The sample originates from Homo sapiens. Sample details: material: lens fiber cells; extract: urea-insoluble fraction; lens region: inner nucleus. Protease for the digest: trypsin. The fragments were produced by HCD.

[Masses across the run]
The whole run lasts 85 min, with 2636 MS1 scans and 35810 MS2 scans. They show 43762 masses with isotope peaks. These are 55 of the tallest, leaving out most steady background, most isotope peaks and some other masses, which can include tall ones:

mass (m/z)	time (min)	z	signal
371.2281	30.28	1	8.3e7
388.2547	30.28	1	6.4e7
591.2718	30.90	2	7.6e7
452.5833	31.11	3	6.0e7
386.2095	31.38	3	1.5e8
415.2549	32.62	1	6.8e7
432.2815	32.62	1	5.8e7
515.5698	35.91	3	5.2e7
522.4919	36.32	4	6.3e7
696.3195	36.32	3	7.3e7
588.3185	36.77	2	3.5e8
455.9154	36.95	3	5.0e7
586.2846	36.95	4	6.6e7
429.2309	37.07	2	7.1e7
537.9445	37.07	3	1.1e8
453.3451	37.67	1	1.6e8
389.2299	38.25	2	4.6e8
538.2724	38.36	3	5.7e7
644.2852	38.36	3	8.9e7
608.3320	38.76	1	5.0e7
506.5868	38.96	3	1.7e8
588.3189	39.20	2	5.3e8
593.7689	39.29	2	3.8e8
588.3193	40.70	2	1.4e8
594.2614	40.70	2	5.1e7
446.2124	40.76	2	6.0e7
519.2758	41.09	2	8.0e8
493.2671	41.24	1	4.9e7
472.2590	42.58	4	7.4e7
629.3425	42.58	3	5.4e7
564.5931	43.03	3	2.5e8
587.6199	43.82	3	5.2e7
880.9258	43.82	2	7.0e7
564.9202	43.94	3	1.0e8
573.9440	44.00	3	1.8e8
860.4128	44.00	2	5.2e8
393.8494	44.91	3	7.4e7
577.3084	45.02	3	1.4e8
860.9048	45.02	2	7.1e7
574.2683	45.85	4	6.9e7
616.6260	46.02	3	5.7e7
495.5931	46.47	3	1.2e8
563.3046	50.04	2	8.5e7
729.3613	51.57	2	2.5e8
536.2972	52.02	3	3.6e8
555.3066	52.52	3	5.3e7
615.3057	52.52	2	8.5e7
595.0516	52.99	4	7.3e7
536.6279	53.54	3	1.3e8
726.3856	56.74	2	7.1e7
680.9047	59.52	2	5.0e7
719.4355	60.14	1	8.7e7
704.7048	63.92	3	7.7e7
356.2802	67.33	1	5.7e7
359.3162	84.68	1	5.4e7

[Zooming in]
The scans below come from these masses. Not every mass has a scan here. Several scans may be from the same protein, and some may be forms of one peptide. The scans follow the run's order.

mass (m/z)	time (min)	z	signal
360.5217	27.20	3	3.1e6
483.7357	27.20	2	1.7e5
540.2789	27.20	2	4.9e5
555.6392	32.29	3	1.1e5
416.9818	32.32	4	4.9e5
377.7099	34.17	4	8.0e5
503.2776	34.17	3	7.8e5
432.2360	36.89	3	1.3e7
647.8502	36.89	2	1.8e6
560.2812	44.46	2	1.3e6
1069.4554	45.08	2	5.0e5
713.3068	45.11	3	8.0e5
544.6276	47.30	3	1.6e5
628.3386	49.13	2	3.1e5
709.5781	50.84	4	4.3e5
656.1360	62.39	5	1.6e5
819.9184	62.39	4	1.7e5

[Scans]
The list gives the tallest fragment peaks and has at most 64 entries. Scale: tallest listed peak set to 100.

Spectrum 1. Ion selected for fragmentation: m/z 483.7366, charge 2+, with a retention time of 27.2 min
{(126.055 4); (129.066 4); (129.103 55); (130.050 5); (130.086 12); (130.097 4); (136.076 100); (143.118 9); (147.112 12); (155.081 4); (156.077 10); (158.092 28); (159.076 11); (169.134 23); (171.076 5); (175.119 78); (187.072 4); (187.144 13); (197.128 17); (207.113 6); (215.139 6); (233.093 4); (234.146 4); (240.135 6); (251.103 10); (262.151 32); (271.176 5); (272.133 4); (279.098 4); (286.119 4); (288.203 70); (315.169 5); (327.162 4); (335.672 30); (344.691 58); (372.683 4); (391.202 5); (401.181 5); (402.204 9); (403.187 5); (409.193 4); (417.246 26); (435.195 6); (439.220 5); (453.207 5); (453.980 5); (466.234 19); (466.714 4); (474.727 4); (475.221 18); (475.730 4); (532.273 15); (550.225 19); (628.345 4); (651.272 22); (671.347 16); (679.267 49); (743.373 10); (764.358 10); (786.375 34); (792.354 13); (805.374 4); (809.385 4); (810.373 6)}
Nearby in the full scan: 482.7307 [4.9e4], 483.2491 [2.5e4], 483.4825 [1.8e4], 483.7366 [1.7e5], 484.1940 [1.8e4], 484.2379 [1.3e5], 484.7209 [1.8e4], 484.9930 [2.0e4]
Peptide matches:
1) YDRDELR (confidence 0.99)
From: Gamma-crystallin B (CRYGB, P07316)
Labelled peaks:
{(126.055 4) [unassigned]; (129.066 4) [unassigned]; (129.103 55) [unassigned]; (130.050 5) [unassigned]; (130.086 12) [unassigned]; (130.097 4) [unassigned]; (136.076 100) [immonium Y]; (143.118 9) [unassigned]; (147.112 12) [unassigned]; (155.081 4) [unassigned]; (156.077 10) [unassigned]; (158.092 28) [y1-NH3]; (159.076 11) [unassigned]; (169.134 23) [unassigned]; (171.076 5) [unassigned]; (175.119 78) [y1]; (187.072 4) [unassigned]; (187.144 13) [unassigned]; (197.128 17) [unassigned]; (207.113 6) [unassigned]; (215.139 6) [unassigned]; (233.093 4) [unassigned]; (234.146 4) [unassigned]; (240.135 6) [unassigned]; (251.103 10) [a2]; (262.151 32) [unassigned]; (271.176 5) [y2-NH3]; (272.133 4) [DR internal]; (279.098 4) [b2]; (286.119 4) [unassigned]; (288.203 70) [y2]; (315.169 5) [unassigned]; (327.162 4) [unassigned]; (335.672 30) [unassigned]; (344.691 58) [y5++]; (372.683 4) [unassigned]; (391.202 5) [unassigned]; (401.181 5) [RDE internal]; (402.204 9) [y6++]; (403.187 5) [unassigned]; (409.193 4) [unassigned]; (417.246 26) [y3]; (435.195 6) [b3]; (439.220 5) [unassigned]; (453.207 5) [unassigned]; (453.980 5) [unassigned]; (466.234 19) [unassigned]; (466.714 4) [unassigned]; (474.727 4) [precursor-H2O++]; (475.221 18) [precursor-NH3++]; (475.730 4) [unassigned]; (532.273 15) [y4]; (550.225 19) [b4]; (628.345 4) [unassigned]; (651.272 22) [a5]; (671.347 16) [y5-NH3]; (679.267 49) [b5]; (743.373 10) [unassigned]; (764.358 10) [a6]; (786.375 34) [y6-NH3]; (792.354 13) [b6]; (805.374 4) [unassigned]; (809.385 4) [unassigned]; (810.373 6) [unassigned]}

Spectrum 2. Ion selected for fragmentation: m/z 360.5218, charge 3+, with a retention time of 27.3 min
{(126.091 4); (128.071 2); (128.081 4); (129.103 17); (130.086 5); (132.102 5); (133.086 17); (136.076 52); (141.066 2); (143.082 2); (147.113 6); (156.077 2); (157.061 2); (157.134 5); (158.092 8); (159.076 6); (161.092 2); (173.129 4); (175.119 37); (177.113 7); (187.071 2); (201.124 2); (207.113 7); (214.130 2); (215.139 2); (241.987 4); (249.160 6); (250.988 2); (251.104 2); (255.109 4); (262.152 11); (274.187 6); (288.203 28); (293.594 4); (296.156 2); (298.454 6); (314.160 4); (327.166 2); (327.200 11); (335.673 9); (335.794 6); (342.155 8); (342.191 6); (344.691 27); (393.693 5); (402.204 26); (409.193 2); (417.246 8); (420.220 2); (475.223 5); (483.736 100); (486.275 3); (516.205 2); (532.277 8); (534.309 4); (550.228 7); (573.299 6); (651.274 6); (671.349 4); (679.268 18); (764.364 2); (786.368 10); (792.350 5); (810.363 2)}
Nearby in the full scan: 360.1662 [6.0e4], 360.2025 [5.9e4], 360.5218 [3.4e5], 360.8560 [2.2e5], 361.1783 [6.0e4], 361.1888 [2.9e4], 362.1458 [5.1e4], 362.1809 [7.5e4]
Against scan 1, the neutral mass is about 113.08 Da heavier. The two peak together, so the shorter may have broken off the longer in the ion source. Shared peaks include that scan's y1, y2, y3, y4, y5++ and y6++. Moved by the same mass: that scan's b5 to 792.35 (b6 here).
Peptide matches:
1) IYDRDELR (confidence 0.99)
From: Gamma-crystallin B (CRYGB, P07316)
Labelled peaks:
{(126.091 4) [unassigned]; (128.071 2) [unassigned]; (128.081 4) [unassigned]; (129.103 17) [unassigned]; (130.086 5) [unassigned]; (132.102 5) [unassigned]; (133.086 17) [unassigned]; (136.076 52) [immonium Y]; (141.066 2) [unassigned]; (143.082 2) [unassigned]; (147.113 6) [unassigned]; (156.077 2) [unassigned]; (157.061 2) [unassigned]; (157.134 5) [unassigned]; (158.092 8) [y1-NH3]; (159.076 6) [unassigned]; (161.092 2) [unassigned]; (173.129 4) [unassigned]; (175.119 37) [y1]; (177.113 7) [unassigned]; (187.071 2) [unassigned]; (201.124 2) [unassigned]; (207.113 7) [unassigned]; (214.130 2) [unassigned]; (215.139 2) [unassigned]; (241.987 4) [unassigned]; (249.160 6) [a2]; (250.988 2) [unassigned]; (251.104 2) [unassigned]; (255.109 4) [unassigned]; (262.152 11) [unassigned]; (274.187 6) [unassigned]; (288.203 28) [y2]; (293.594 4) [unassigned]; (296.156 2) [unassigned]; (298.454 6) [unassigned]; (314.160 4) [unassigned]; (327.166 2) [unassigned]; (327.200 11) [unassigned]; (335.673 9) [unassigned]; (335.794 6) [unassigned]; (342.155 8) [unassigned]; (342.191 6) [unassigned]; (344.691 27) [y5++]; (393.693 5) [y6-NH3++]; (402.204 26) [y6++]; (409.193 2) [unassigned]; (417.246 8) [y3]; (420.220 2) [unassigned]; (475.223 5) [y7-NH3++]; (483.736 100) [y7++]; (486.275 3) [unassigned]; (516.205 2) [DRDE internal]; (532.277 8) [y4]; (534.309 4) [unassigned]; (550.228 7) [YDRD internal]; (573.299 6) [unassigned]; (651.274 6) [unassigned]; (671.349 4) [y5-NH3]; (679.268 18) [unassigned]; (764.364 2) [unassigned]; (786.368 10) [y6-NH3]; (792.350 5) [b6]; (810.363 2) [unassigned]}

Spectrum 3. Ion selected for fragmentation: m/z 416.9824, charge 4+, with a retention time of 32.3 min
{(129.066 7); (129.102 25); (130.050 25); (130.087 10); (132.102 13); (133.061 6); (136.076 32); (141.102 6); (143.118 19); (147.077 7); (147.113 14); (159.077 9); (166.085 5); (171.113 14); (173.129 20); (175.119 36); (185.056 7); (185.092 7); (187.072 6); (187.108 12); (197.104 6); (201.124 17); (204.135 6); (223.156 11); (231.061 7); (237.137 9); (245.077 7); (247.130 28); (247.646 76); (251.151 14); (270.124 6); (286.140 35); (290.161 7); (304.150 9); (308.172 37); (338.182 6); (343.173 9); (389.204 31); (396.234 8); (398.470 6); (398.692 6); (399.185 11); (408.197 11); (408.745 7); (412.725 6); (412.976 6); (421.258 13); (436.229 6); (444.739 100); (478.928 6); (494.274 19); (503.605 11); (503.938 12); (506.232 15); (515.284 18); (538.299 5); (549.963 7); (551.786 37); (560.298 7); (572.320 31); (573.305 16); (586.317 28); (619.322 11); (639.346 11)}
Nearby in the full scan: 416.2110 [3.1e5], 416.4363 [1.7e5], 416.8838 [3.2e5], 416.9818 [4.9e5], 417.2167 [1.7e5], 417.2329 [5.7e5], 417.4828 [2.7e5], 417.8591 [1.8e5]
Peptide matches:
1) GRQ(deam)YLLRPGEYRR (confidence 0.98)
From: Gamma-crystallin B (CRYGB, P07316)
Labelled peaks:
{(129.066 7) [unassigned]; (129.102 25) [unassigned]; (130.050 25) [unassigned]; (130.087 10) [unassigned]; (132.102 13) [unassigned]; (133.061 6) [unassigned]; (136.076 32) [immonium Y]; (141.102 6) [unassigned]; (143.118 19) [unassigned]; (147.077 7) [unassigned]; (147.113 14) [unassigned]; (159.077 9) [unassigned]; (166.085 5) [unassigned]; (171.113 14) [unassigned]; (173.129 20) [unassigned]; (175.119 36) [y1]; (185.056 7) [unassigned]; (185.092 7) [unassigned]; (187.072 6) [unassigned]; (187.108 12) [unassigned]; (197.104 6) [b2-NH3]; (201.124 17) [unassigned]; (204.135 6) [unassigned]; (223.156 11) [unassigned]; (231.061 7) [unassigned]; (237.137 9) [unassigned]; (245.077 7) [unassigned]; (247.130 28) [unassigned]; (247.646 76) [y3++]; (251.151 14) [unassigned]; (270.124 6) [unassigned]; (286.140 35) [unassigned]; (290.161 7) [unassigned]; (304.150 9) [unassigned]; (308.172 37) [unassigned]; (338.182 6) [unassigned]; (343.173 9) [b3]; (389.204 31) [y6++]; (396.234 8) [unassigned]; (398.470 6) [unassigned]; (398.692 6) [unassigned]; (399.185 11) [unassigned]; (408.197 11) [unassigned]; (408.745 7) [unassigned]; (412.725 6) [precursor-NH3++++]; (412.976 6) [precursor-NH3++++ 13C]; (421.258 13) [unassigned]; (436.229 6) [unassigned]; (444.739 100) [unassigned]; (478.928 6) [unassigned]; (494.274 19) [unassigned]; (503.605 11) [unassigned]; (503.938 12) [unassigned]; (506.232 15) [b4]; (515.284 18) [y8-NH3++]; (538.299 5) [unassigned]; (549.963 7) [unassigned]; (551.786 37) [unassigned]; (560.298 7) [unassigned]; (572.320 31) [unassigned]; (573.305 16) [unassigned]; (586.317 28) [b10++]; (619.322 11) [b5]; (639.346 11) [unassigned]}

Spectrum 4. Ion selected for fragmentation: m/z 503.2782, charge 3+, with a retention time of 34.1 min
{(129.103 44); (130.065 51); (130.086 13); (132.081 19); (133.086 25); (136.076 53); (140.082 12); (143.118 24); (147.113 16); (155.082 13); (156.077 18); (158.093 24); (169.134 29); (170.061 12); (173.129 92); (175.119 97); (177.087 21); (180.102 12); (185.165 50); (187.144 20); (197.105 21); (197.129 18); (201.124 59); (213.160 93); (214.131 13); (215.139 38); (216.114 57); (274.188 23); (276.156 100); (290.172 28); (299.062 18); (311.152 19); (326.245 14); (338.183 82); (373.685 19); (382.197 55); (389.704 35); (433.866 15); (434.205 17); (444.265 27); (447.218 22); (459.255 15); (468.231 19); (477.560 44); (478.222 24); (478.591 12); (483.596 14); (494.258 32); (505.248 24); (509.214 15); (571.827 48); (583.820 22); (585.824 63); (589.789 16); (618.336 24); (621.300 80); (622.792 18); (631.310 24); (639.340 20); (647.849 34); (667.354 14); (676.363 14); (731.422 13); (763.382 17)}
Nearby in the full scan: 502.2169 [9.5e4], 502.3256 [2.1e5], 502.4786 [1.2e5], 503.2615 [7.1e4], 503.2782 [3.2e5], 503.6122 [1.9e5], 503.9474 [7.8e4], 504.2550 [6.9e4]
Peptide matches:
1) GRQYLLRPGEYR (confidence 0.99)
From: Gamma-crystallin B (CRYGB, P07316)
Labelled peaks:
{(129.103 44) [unassigned]; (130.065 51) [unassigned]; (130.086 13) [unassigned]; (132.081 19) [unassigned]; (133.086 25) [unassigned]; (136.076 53) [immonium Y]; (140.082 12) [unassigned]; (143.118 24) [unassigned]; (147.113 16) [unassigned]; (155.082 13) [unassigned]; (156.077 18) [unassigned]; (158.093 24) [y1-NH3]; (169.134 29) [unassigned]; (170.061 12) [unassigned]; (173.129 92) [unassigned]; (175.119 97) [y1]; (177.087 21) [unassigned]; (180.102 12) [unassigned]; (185.165 50) [unassigned]; (187.144 20) [unassigned]; (197.105 21) [b2-NH3]; (197.129 18) [unassigned]; (201.124 59) [unassigned]; (213.160 93) [unassigned]; (214.131 13) [b2]; (215.139 38) [unassigned]; (216.114 57) [unassigned]; (274.188 23) [unassigned]; (276.156 100) [unassigned]; (290.172 28) [unassigned]; (299.062 18) [unassigned]; (311.152 19) [y5++]; (326.245 14) [unassigned]; (338.183 82) [y2]; (373.685 19) [unassigned]; (382.197 55) [unassigned]; (389.704 35) [unassigned]; (433.866 15) [unassigned]; (434.205 17) [unassigned]; (444.265 27) [b7++]; (447.218 22) [unassigned]; (459.255 15) [unassigned]; (468.231 19) [unassigned]; (477.560 44) [unassigned]; (478.222 24) [unassigned]; (478.591 12) [unassigned]; (483.596 14) [unassigned]; (494.258 32) [unassigned]; (505.248 24) [b4]; (509.214 15) [unassigned]; (571.827 48) [unassigned]; (583.820 22) [y9++]; (585.824 63) [b10++]; (589.789 16) [unassigned]; (618.336 24) [b5]; (621.300 80) [y5]; (622.792 18) [unassigned]; (631.310 24) [unassigned]; (639.340 20) [y10-NH3++]; (647.849 34) [y10++]; (667.354 14) [b11++]; (676.363 14) [unassigned]; (731.422 13) [b6]; (763.382 17) [unassigned]}

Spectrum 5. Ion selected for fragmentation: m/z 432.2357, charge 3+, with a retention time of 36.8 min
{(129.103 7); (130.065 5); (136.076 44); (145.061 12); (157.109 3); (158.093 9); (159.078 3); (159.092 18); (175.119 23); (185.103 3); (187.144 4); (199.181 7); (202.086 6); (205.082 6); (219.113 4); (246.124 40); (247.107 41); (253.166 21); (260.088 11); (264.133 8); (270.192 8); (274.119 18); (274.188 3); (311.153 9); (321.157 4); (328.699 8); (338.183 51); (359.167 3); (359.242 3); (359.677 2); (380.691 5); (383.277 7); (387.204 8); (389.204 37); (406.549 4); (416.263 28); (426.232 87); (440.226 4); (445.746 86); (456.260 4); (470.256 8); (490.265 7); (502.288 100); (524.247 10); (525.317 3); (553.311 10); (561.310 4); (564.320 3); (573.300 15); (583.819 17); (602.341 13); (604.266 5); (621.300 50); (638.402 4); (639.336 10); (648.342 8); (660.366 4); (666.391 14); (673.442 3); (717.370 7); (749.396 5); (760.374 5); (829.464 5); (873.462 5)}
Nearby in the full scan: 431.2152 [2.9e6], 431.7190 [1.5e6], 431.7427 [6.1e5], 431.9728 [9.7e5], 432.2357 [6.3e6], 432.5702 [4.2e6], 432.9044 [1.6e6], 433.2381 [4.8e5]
Against scan 4, the neutral mass is about 213.13 Da lighter. Recurring here: that scan's y1, y2, y5, y5++ and y9++.
Peptide matches:
1) QYLLRPGEYR (confidence 0.99)
From: Gamma-crystallin B (CRYGB, P07316)
Labelled peaks:
{(129.103 7) [unassigned]; (130.065 5) [unassigned]; (136.076 44) [immonium Y]; (145.061 12) [unassigned]; (157.109 3) [y1-H2O]; (158.093 9) [y1-NH3]; (159.078 3) [unassigned]; (159.092 18) [unassigned]; (175.119 23) [y1]; (185.103 3) [unassigned]; (187.144 4) [unassigned]; (199.181 7) [unassigned]; (202.086 6) [unassigned]; (205.082 6) [unassigned]; (219.113 4) [unassigned]; (246.124 40) [unassigned]; (247.107 41) [unassigned]; (253.166 21) [unassigned]; (260.088 11) [unassigned]; (264.133 8) [a2]; (270.192 8) [LR internal]; (274.119 18) [b2-H2O]; (274.188 3) [unassigned]; (311.153 9) [y5++]; (321.157 4) [y2-NH3]; (328.699 8) [b5-H2O++]; (338.183 51) [y2]; (359.167 3) [unassigned]; (359.242 3) [unassigned]; (359.677 2) [unassigned]; (380.691 5) [y6-NH3++]; (383.277 7) [LLR internal]; (387.204 8) [b3-H2O]; (389.204 37) [y6++]; (406.549 4) [unassigned]; (416.263 28) [unassigned]; (426.232 87) [precursor-H2O+++]; (440.226 4) [RPGE internal]; (445.746 86) [y7++]; (456.260 4) [unassigned]; (470.256 8) [b8-H2O++]; (490.265 7) [unassigned]; (502.288 100) [y8++]; (524.247 10) [y4]; (525.317 3) [unassigned]; (553.311 10) [unassigned]; (561.310 4) [unassigned]; (564.320 3) [unassigned]; (573.300 15) [unassigned]; (583.819 17) [y9++]; (602.341 13) [unassigned]; (604.266 5) [unassigned]; (621.300 50) [y5]; (638.402 4) [unassigned]; (639.336 10) [unassigned]; (648.342 8) [unassigned]; (660.366 4) [unassigned]; (666.391 14) [unassigned]; (673.442 3) [unassigned]; (717.370 7) [unassigned]; (749.396 5) [unassigned]; (760.374 5) [y6-NH3]; (829.464 5) [unassigned]; (873.462 5) [y7-NH3]}

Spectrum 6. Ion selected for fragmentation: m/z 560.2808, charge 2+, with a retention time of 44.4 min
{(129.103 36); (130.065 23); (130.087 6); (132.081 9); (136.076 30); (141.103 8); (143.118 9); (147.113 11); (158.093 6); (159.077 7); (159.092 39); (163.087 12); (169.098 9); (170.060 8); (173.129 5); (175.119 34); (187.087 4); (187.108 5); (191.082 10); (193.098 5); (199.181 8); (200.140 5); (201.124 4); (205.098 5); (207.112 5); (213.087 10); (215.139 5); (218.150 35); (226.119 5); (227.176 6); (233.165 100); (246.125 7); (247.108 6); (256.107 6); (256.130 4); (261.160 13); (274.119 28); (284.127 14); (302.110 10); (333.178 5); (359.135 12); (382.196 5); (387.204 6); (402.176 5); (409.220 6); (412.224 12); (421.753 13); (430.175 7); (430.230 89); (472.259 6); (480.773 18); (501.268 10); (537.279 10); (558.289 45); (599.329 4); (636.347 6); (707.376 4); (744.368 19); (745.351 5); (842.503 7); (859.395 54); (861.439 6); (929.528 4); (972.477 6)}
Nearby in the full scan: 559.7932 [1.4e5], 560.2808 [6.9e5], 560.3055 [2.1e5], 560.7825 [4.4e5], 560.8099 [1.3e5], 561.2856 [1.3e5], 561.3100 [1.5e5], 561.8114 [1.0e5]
Peptide matches:
1) FLDWGAPN(deam)AK (confidence 0.99)
From: Gamma-crystallin B (CRYGB, P07316)
Labelled peaks:
{(129.103 36) [y1-H2O]; (130.065 23) [unassigned]; (130.087 6) [y1-NH3]; (132.081 9) [unassigned]; (136.076 30) [unassigned]; (141.103 8) [AP-CO internal]; (143.118 9) [unassigned]; (147.113 11) [y1]; (158.093 6) [unassigned]; (159.077 7) [unassigned]; (159.092 39) [immonium W]; (163.087 12) [unassigned]; (169.098 9) [AP internal]; (170.060 8) [unassigned]; (173.129 5) [unassigned]; (175.119 34) [unassigned]; (187.087 4) [unassigned]; (187.108 5) [unassigned]; (191.082 10) [unassigned]; (193.098 5) [unassigned]; (199.181 8) [unassigned]; (200.140 5) [y2-H2O]; (201.124 4) [y2-NH3]; (205.098 5) [unassigned]; (207.112 5) [unassigned]; (213.087 10) [PN(deam) internal]; (215.139 5) [unassigned]; (218.150 35) [y2]; (226.119 5) [GAP internal]; (227.176 6) [unassigned]; (233.165 100) [a2]; (246.125 7) [unassigned]; (247.108 6) [unassigned]; (256.107 6) [unassigned]; (256.130 4) [unassigned]; (261.160 13) [b2]; (274.119 28) [unassigned]; (284.127 14) [APN(deam) internal]; (302.110 10) [unassigned]; (333.178 5) [y3]; (359.135 12) [DWG internal]; (382.196 5) [unassigned]; (387.204 6) [unassigned]; (402.176 5) [unassigned]; (409.220 6) [unassigned]; (412.224 12) [unassigned]; (421.753 13) [unassigned]; (430.175 7) [DWGA internal]; (430.230 89) [y4]; (472.259 6) [unassigned]; (480.773 18) [unassigned]; (501.268 10) [y5]; (537.279 10) [unassigned]; (558.289 45) [y6]; (599.329 4) [unassigned]; (636.347 6) [unassigned]; (707.376 4) [unassigned]; (744.368 19) [y7]; (745.351 5) [unassigned]; (842.503 7) [unassigned]; (859.395 54) [y8]; (861.439 6) [unassigned]; (929.528 4) [unassigned]; (972.477 6) [y9]}

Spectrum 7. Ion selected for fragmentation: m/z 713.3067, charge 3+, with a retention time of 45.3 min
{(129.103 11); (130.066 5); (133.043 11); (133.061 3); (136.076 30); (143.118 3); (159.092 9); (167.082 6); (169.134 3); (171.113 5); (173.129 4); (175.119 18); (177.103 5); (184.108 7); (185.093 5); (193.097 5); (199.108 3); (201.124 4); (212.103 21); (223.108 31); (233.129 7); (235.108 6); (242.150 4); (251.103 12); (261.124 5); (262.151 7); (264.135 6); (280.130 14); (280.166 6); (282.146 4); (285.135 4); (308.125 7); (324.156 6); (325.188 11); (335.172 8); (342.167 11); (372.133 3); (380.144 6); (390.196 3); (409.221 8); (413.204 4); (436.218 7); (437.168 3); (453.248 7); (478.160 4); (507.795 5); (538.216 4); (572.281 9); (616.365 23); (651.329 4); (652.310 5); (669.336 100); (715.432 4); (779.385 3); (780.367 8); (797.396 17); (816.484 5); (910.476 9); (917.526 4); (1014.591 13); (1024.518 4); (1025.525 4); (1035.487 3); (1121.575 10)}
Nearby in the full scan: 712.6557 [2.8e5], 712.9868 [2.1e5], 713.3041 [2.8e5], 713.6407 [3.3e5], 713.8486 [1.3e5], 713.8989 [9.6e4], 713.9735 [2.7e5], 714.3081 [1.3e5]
Peptide matches:
1) SYEC(cam)TTDC(cam)PNLQPYFSR (confidence 0.99)
From: Gamma-crystallin B (CRYGB, P07316)
Labelled peaks:
{(129.103 11) [unassigned]; (130.066 5) [unassigned]; (133.043 11) [immonium C(cam)]; (133.061 3) [unassigned]; (136.076 30) [immonium Y]; (143.118 3) [unassigned]; (159.092 9) [unassigned]; (167.082 6) [unassigned]; (169.134 3) [unassigned]; (171.113 5) [unassigned]; (173.129 4) [unassigned]; (175.119 18) [y1]; (177.103 5) [unassigned]; (184.108 7) [PN-CO internal]; (185.093 5) [unassigned]; (193.097 5) [unassigned]; (199.108 3) [unassigned]; (201.124 4) [unassigned]; (212.103 21) [PN internal]; (223.108 31) [a2]; (233.129 7) [PY-CO internal]; (235.108 6) [FS internal]; (242.150 4) [LQ internal]; (251.103 12) [b2]; (261.124 5) [PY internal]; (262.151 7) [y2]; (264.135 6) [unassigned]; (280.130 14) [unassigned]; (280.166 6) [unassigned]; (282.146 4) [unassigned]; (285.135 4) [unassigned]; (308.125 7) [unassigned]; (324.156 6) [unassigned]; (325.188 11) [PNL internal]; (335.172 8) [y5++]; (342.167 11) [unassigned]; (372.133 3) [C(cam)PN internal]; (380.144 6) [b3]; (390.196 3) [y6-H2O++]; (409.221 8) [y3]; (413.204 4) [unassigned]; (436.218 7) [unassigned]; (437.168 3) [unassigned]; (453.248 7) [PNLQ internal]; (478.160 4) [C(cam)TTD internal]; (507.795 5) [unassigned]; (538.216 4) [unassigned]; (572.281 9) [y4]; (616.365 23) [unassigned]; (651.329 4) [y5-H2O]; (652.310 5) [y5-NH3]; (669.336 100) [y5]; (715.432 4) [unassigned]; (779.385 3) [y6-H2O]; (780.367 8) [y6-NH3]; (797.396 17) [y6]; (816.484 5) [unassigned]; (910.476 9) [y7]; (917.526 4) [unassigned]; (1014.591 13) [unassigned]; (1024.518 4) [y8]; (1025.525 4) [y8 13C]; (1035.487 3) [unassigned]; (1121.575 10) [y9]}

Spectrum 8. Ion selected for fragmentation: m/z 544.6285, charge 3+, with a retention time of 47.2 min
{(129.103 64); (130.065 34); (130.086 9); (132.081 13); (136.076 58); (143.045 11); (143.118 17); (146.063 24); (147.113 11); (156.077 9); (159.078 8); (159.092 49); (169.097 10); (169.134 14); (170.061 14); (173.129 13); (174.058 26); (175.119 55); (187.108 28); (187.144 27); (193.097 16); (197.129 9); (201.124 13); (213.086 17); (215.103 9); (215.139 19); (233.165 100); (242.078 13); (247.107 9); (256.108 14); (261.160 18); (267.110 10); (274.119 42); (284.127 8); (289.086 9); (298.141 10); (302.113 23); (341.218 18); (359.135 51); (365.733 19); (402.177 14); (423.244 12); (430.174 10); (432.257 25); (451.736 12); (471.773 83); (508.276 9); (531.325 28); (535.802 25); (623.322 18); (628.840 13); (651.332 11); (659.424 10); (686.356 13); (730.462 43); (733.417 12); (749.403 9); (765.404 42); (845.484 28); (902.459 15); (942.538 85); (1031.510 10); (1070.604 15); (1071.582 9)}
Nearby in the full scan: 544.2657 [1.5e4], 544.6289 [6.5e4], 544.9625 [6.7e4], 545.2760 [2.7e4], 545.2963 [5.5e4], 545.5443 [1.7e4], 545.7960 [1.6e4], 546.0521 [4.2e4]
Compared with scan 6, the neutral mass is about 512.32 Da heavier. Shared peaks include that scan's b2. Moved by the same mass: scan 6's y1 to 659.42 (y6 here), y2 to 730.46 (y7 here), y3 to 845.48 (y8 here), y4 to 942.54 (y9 here), y6 to 1070.60 (y11 here).
Peptide matches:
1) FLDWGAPN(deam)AKVGSLR (confidence 0.99)
From: Gamma-crystallin B (CRYGB, P07316)
Labelled peaks:
{(129.103 64) [unassigned]; (130.065 34) [unassigned]; (130.086 9) [unassigned]; (132.081 13) [unassigned]; (136.076 58) [unassigned]; (143.045 11) [unassigned]; (143.118 17) [unassigned]; (146.063 24) [unassigned]; (147.113 11) [unassigned]; (156.077 9) [unassigned]; (159.078 8) [unassigned]; (159.092 49) [immonium W]; (169.097 10) [AP internal]; (169.134 14) [unassigned]; (170.061 14) [unassigned]; (173.129 13) [SL-CO internal]; (174.058 26) [unassigned]; (175.119 55) [y1]; (187.108 28) [unassigned]; (187.144 27) [unassigned]; (193.097 16) [unassigned]; (197.129 9) [unassigned]; (201.124 13) [SL internal]; (213.086 17) [PN(deam) internal]; (215.103 9) [unassigned]; (215.139 19) [unassigned]; (233.165 100) [a2]; (242.078 13) [unassigned]; (247.107 9) [unassigned]; (256.108 14) [unassigned]; (261.160 18) [b2]; (267.110 10) [unassigned]; (274.119 42) [DW-CO internal]; (284.127 8) [APN(deam) internal]; (289.086 9) [unassigned]; (298.141 10) [unassigned]; (302.113 23) [DW internal]; (341.218 18) [unassigned]; (359.135 51) [DWG internal]; (365.733 19) [y7++]; (402.177 14) [unassigned]; (423.244 12) [y8++]; (430.174 10) [DWGA internal]; (432.257 25) [y4]; (451.736 12) [unassigned]; (471.773 83) [y9++]; (508.276 9) [unassigned]; (531.325 28) [y5]; (535.802 25) [y11++]; (623.322 18) [unassigned]; (628.840 13) [y12++]; (651.332 11) [unassigned]; (659.424 10) [y6]; (686.356 13) [y13++]; (730.462 43) [y7]; (733.417 12) [unassigned]; (749.403 9) [unassigned]; (765.404 42) [unassigned]; (845.484 28) [y8]; (902.459 15) [unassigned]; (942.538 85) [y9]; (1031.510 10) [unassigned]; (1070.604 15) [y11]; (1071.582 9) [unassigned]}

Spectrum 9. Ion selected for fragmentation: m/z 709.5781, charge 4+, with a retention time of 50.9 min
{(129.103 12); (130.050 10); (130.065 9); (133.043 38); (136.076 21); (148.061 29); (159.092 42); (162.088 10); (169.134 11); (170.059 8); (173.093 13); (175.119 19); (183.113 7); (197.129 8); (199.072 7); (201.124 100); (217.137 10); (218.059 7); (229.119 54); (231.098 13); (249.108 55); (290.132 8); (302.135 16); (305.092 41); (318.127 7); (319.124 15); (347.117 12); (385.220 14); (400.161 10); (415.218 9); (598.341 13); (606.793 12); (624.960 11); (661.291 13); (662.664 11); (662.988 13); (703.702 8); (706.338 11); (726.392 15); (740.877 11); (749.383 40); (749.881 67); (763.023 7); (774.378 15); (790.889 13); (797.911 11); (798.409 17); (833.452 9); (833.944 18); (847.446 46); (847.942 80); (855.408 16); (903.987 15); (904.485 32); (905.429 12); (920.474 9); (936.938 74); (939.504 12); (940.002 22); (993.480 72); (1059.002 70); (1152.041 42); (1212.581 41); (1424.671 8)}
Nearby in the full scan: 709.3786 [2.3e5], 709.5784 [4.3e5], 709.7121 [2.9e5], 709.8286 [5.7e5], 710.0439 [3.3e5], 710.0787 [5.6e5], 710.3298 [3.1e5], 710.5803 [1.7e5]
Peptide matches:
1) VESGC(cam)WMIYERPN(deam)YQ(deam)GHQYFLR (confidence 0.98)
From: Gamma-crystallin B (CRYGB, P07316)
Labelled peaks:
{(129.103 12) [unassigned]; (130.050 10) [unassigned]; (130.065 9) [unassigned]; (133.043 38) [immonium C(cam)]; (136.076 21) [immonium Y]; (148.061 29) [unassigned]; (159.092 42) [immonium W]; (162.088 10) [unassigned]; (169.134 11) [unassigned]; (170.059 8) [unassigned]; (173.093 13) [unassigned]; (175.119 19) [y1]; (183.113 7) [unassigned]; (197.129 8) [unassigned]; (199.072 7) [unassigned]; (201.124 100) [a2]; (217.137 10) [unassigned]; (218.059 7) [GC(cam) internal]; (229.119 54) [b2]; (231.098 13) [unassigned]; (249.108 55) [unassigned]; (290.132 8) [WM-CO internal]; (302.135 16) [unassigned]; (305.092 41) [SGC(cam) internal]; (318.127 7) [WM internal]; (319.124 15) [C(cam)W-CO internal]; (347.117 12) [C(cam)W internal]; (385.220 14) [unassigned]; (400.161 10) [unassigned]; (415.218 9) [unassigned]; (598.341 13) [y4]; (606.793 12) [y9++]; (624.960 11) [y14+++]; (661.291 13) [unassigned]; (662.664 11) [y15+++]; (662.988 13) [unassigned]; (703.702 8) [unassigned]; (706.338 11) [y16+++]; (726.392 15) [y5]; (740.877 11) [unassigned]; (749.383 40) [unassigned]; (749.881 67) [unassigned]; (763.023 7) [unassigned]; (774.378 15) [unassigned]; (790.889 13) [y12++]; (797.911 11) [unassigned]; (798.409 17) [unassigned]; (833.452 9) [unassigned]; (833.944 18) [unassigned]; (847.446 46) [unassigned]; (847.942 80) [unassigned]; (855.408 16) [y13++]; (903.987 15) [unassigned]; (904.485 32) [unassigned]; (905.429 12) [unassigned]; (920.474 9) [y7]; (936.938 74) [y14++]; (939.504 12) [unassigned]; (940.002 22) [unassigned]; (993.480 72) [y15++]; (1059.002 70) [y16++]; (1152.041 42) [y17++]; (1212.581 41) [y9]; (1424.671 8) [y11]}

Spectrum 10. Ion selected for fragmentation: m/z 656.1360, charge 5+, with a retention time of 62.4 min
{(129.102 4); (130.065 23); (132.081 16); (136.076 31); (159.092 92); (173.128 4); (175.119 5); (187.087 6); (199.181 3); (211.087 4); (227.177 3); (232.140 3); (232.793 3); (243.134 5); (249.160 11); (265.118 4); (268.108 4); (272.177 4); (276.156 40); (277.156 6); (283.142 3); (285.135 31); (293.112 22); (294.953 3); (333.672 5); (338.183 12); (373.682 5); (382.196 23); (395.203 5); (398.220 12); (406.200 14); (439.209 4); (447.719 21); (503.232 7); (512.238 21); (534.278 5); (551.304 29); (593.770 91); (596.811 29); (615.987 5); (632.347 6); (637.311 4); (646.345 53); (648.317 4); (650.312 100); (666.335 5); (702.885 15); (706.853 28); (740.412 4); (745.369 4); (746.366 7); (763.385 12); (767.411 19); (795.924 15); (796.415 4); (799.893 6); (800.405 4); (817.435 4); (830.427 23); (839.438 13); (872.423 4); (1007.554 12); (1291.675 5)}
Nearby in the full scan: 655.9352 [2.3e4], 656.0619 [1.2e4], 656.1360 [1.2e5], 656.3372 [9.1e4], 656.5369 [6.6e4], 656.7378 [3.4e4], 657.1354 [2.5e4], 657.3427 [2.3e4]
Peptide matches:
1) FHLTEIHSLNVLEGSWILYEMPN(deam)YRGR selected as M+1 (confidence 0.90)
From: Gamma-crystallin B (CRYGB, P07316)
Labelled peaks:
{(129.102 4) [unassigned]; (130.065 23) [unassigned]; (132.081 16) [unassigned]; (136.076 31) [immonium Y]; (159.092 92) [immonium W]; (173.128 4) [unassigned]; (175.119 5) [y1]; (187.087 6) [unassigned]; (199.181 3) [IL-CO internal]; (211.087 4) [unassigned]; (227.177 3) [IL internal]; (232.140 3) [y2]; (232.793 3) [unassigned]; (243.134 5) [EI internal]; (249.160 11) [LY-CO internal]; (265.118 4) [YE-CO internal]; (268.108 4) [unassigned]; (272.177 4) [unassigned]; (276.156 40) [y4++]; (277.156 6) [LY internal]; (283.142 3) [unassigned]; (285.135 31) [b2]; (293.112 22) [YE internal]; (294.953 3) [unassigned]; (333.672 5) [y5++]; (338.183 12) [IHS internal]; (373.682 5) [y6-NH3++]; (382.196 23) [y6++]; (395.203 5) [unassigned]; (398.220 12) [b3]; (406.200 14) [LYE internal]; (439.209 4) [unassigned]; (447.719 21) [y7++]; (503.232 7) [y8-H2O++]; (512.238 21) [y8++]; (534.278 5) [y4-NH3]; (551.304 29) [y4]; (593.770 91) [y9++]; (596.811 29) [b10++]; (615.987 5) [unassigned]; (632.347 6) [unassigned]; (637.311 4) [unassigned]; (646.345 53) [b11++]; (648.317 4) [unassigned]; (650.312 100) [y10++]; (666.335 5) [y5]; (702.885 15) [b12++]; (706.853 28) [y11++]; (740.412 4) [unassigned]; (745.369 4) [unassigned]; (746.366 7) [y6-NH3]; (763.385 12) [y6]; (767.411 19) [b13++]; (795.924 15) [b14++]; (796.415 4) [unassigned]; (799.893 6) [y12++]; (800.405 4) [unassigned]; (817.435 4) [unassigned]; (830.427 23) [b15-H2O++]; (839.438 13) [b15++]; (872.423 4) [unassigned]; (1007.554 12) [unassigned]; (1291.675 5) [b11]}

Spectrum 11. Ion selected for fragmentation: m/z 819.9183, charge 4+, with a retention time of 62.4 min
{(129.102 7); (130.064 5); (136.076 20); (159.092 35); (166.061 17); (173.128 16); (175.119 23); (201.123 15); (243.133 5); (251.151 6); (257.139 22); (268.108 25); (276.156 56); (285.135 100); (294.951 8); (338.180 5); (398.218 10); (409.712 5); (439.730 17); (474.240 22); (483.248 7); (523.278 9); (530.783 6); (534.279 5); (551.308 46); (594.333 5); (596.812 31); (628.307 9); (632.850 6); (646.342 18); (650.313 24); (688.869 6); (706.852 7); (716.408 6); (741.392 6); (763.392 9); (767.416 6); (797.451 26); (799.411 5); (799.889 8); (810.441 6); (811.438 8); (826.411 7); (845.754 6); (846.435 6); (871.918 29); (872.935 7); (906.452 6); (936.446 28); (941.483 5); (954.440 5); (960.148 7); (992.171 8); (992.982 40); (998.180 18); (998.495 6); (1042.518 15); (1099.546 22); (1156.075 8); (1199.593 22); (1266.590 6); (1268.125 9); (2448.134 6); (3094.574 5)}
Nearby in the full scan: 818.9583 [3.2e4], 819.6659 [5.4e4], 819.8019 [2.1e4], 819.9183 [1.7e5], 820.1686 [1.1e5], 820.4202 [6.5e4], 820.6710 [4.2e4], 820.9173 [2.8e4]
Peptide matches:
1) FHLTEIHSLNVLEGSWILYEMPN(deam)YRGR selected as M+1 (confidence 0.90)
From: Gamma-crystallin B (CRYGB, P07316)
Labelled peaks:
{(129.102 7) [unassigned]; (130.064 5) [unassigned]; (136.076 20) [immonium Y]; (159.092 35) [immonium W]; (166.061 17) [unassigned]; (173.128 16) [SL-CO internal]; (175.119 23) [y1]; (201.123 15) [SL internal]; (243.133 5) [EI internal]; (251.151 6) [HL internal]; (257.139 22) [a2]; (268.108 25) [unassigned]; (276.156 56) [y4++]; (285.135 100) [b2]; (294.951 8) [unassigned]; (338.180 5) [IHS internal]; (398.218 10) [b3]; (409.712 5) [unassigned]; (439.730 17) [b7++]; (474.240 22) [b8-H2O++]; (483.248 7) [b8++]; (523.278 9) [unassigned]; (530.783 6) [b9-H2O++]; (534.279 5) [y4-NH3]; (551.308 46) [y4]; (594.333 5) [unassigned]; (596.812 31) [b10++]; (628.307 9) [b5]; (632.850 6) [unassigned]; (646.342 18) [b11++]; (650.313 24) [y10++]; (688.869 6) [unassigned]; (706.852 7) [y11++]; (716.408 6) [unassigned]; (741.392 6) [b6]; (763.392 9) [y6]; (767.416 6) [b13++]; (797.451 26) [unassigned]; (799.411 5) [unassigned]; (799.889 8) [y12++]; (810.441 6) [unassigned]; (811.438 8) [unassigned]; (826.411 7) [unassigned]; (845.754 6) [y21+++]; (846.435 6) [unassigned]; (871.918 29) [y14++]; (872.935 7) [unassigned]; (906.452 6) [unassigned]; (936.446 28) [y15++]; (941.483 5) [unassigned]; (954.440 5) [unassigned]; (960.148 7) [y24+++]; (992.171 8) [unassigned]; (992.982 40) [y16++]; (998.180 18) [unassigned]; (998.495 6) [unassigned]; (1042.518 15) [y17++]; (1099.546 22) [y18++]; (1156.075 8) [y19++]; (1199.593 22) [y20++]; (1266.590 6) [unassigned]; (1268.125 9) [y21++]; (2448.134 6) [unassigned]; (3094.574 5) [unassigned]}

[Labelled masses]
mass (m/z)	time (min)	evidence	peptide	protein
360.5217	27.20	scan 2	IYDRDELR	CRYGB
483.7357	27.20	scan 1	YDRDELR	CRYGB
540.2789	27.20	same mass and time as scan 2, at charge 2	IYDRDELR	CRYGB
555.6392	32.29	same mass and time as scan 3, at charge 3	GRQ(deam)YLLRPGEYRR	CRYGB
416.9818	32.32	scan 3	GRQ(deam)YLLRPGEYRR	CRYGB
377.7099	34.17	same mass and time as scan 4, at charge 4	GRQYLLRPGEYR	CRYGB
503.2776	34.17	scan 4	GRQYLLRPGEYR	CRYGB
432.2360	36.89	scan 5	QYLLRPGEYR	CRYGB
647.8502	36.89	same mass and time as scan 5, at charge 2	QYLLRPGEYR	CRYGB
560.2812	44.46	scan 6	FLDWGAPN(deam)AK	CRYGB
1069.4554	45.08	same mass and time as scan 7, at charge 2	SYEC(cam)TTDC(cam)PNLQPYFSR	CRYGB
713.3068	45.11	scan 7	SYEC(cam)TTDC(cam)PNLQPYFSR	CRYGB
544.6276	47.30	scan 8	FLDWGAPN(deam)AKVGSLR	CRYGB
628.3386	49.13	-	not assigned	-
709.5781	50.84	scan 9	VESGC(cam)WMIYERPN(deam)YQ(deam)GHQYFLR	CRYGB
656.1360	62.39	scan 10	FHLTEIHSLNVLEGSWILYEMPN(deam)YRGR selected as M+1	CRYGB
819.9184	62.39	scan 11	FHLTEIHSLNVLEGSWILYEMPN(deam)YRGR selected as M+1	CRYGB

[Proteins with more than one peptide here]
- Scans 1, 2, 3, 4, 5, 6, 7, 8, 9, 10 and 11: 10 peptides of Gamma-crystallin B (CRYGB, P07316). These scans cover residues 16-32, 38-59, 93-100 and 117-169 of its 175 residues.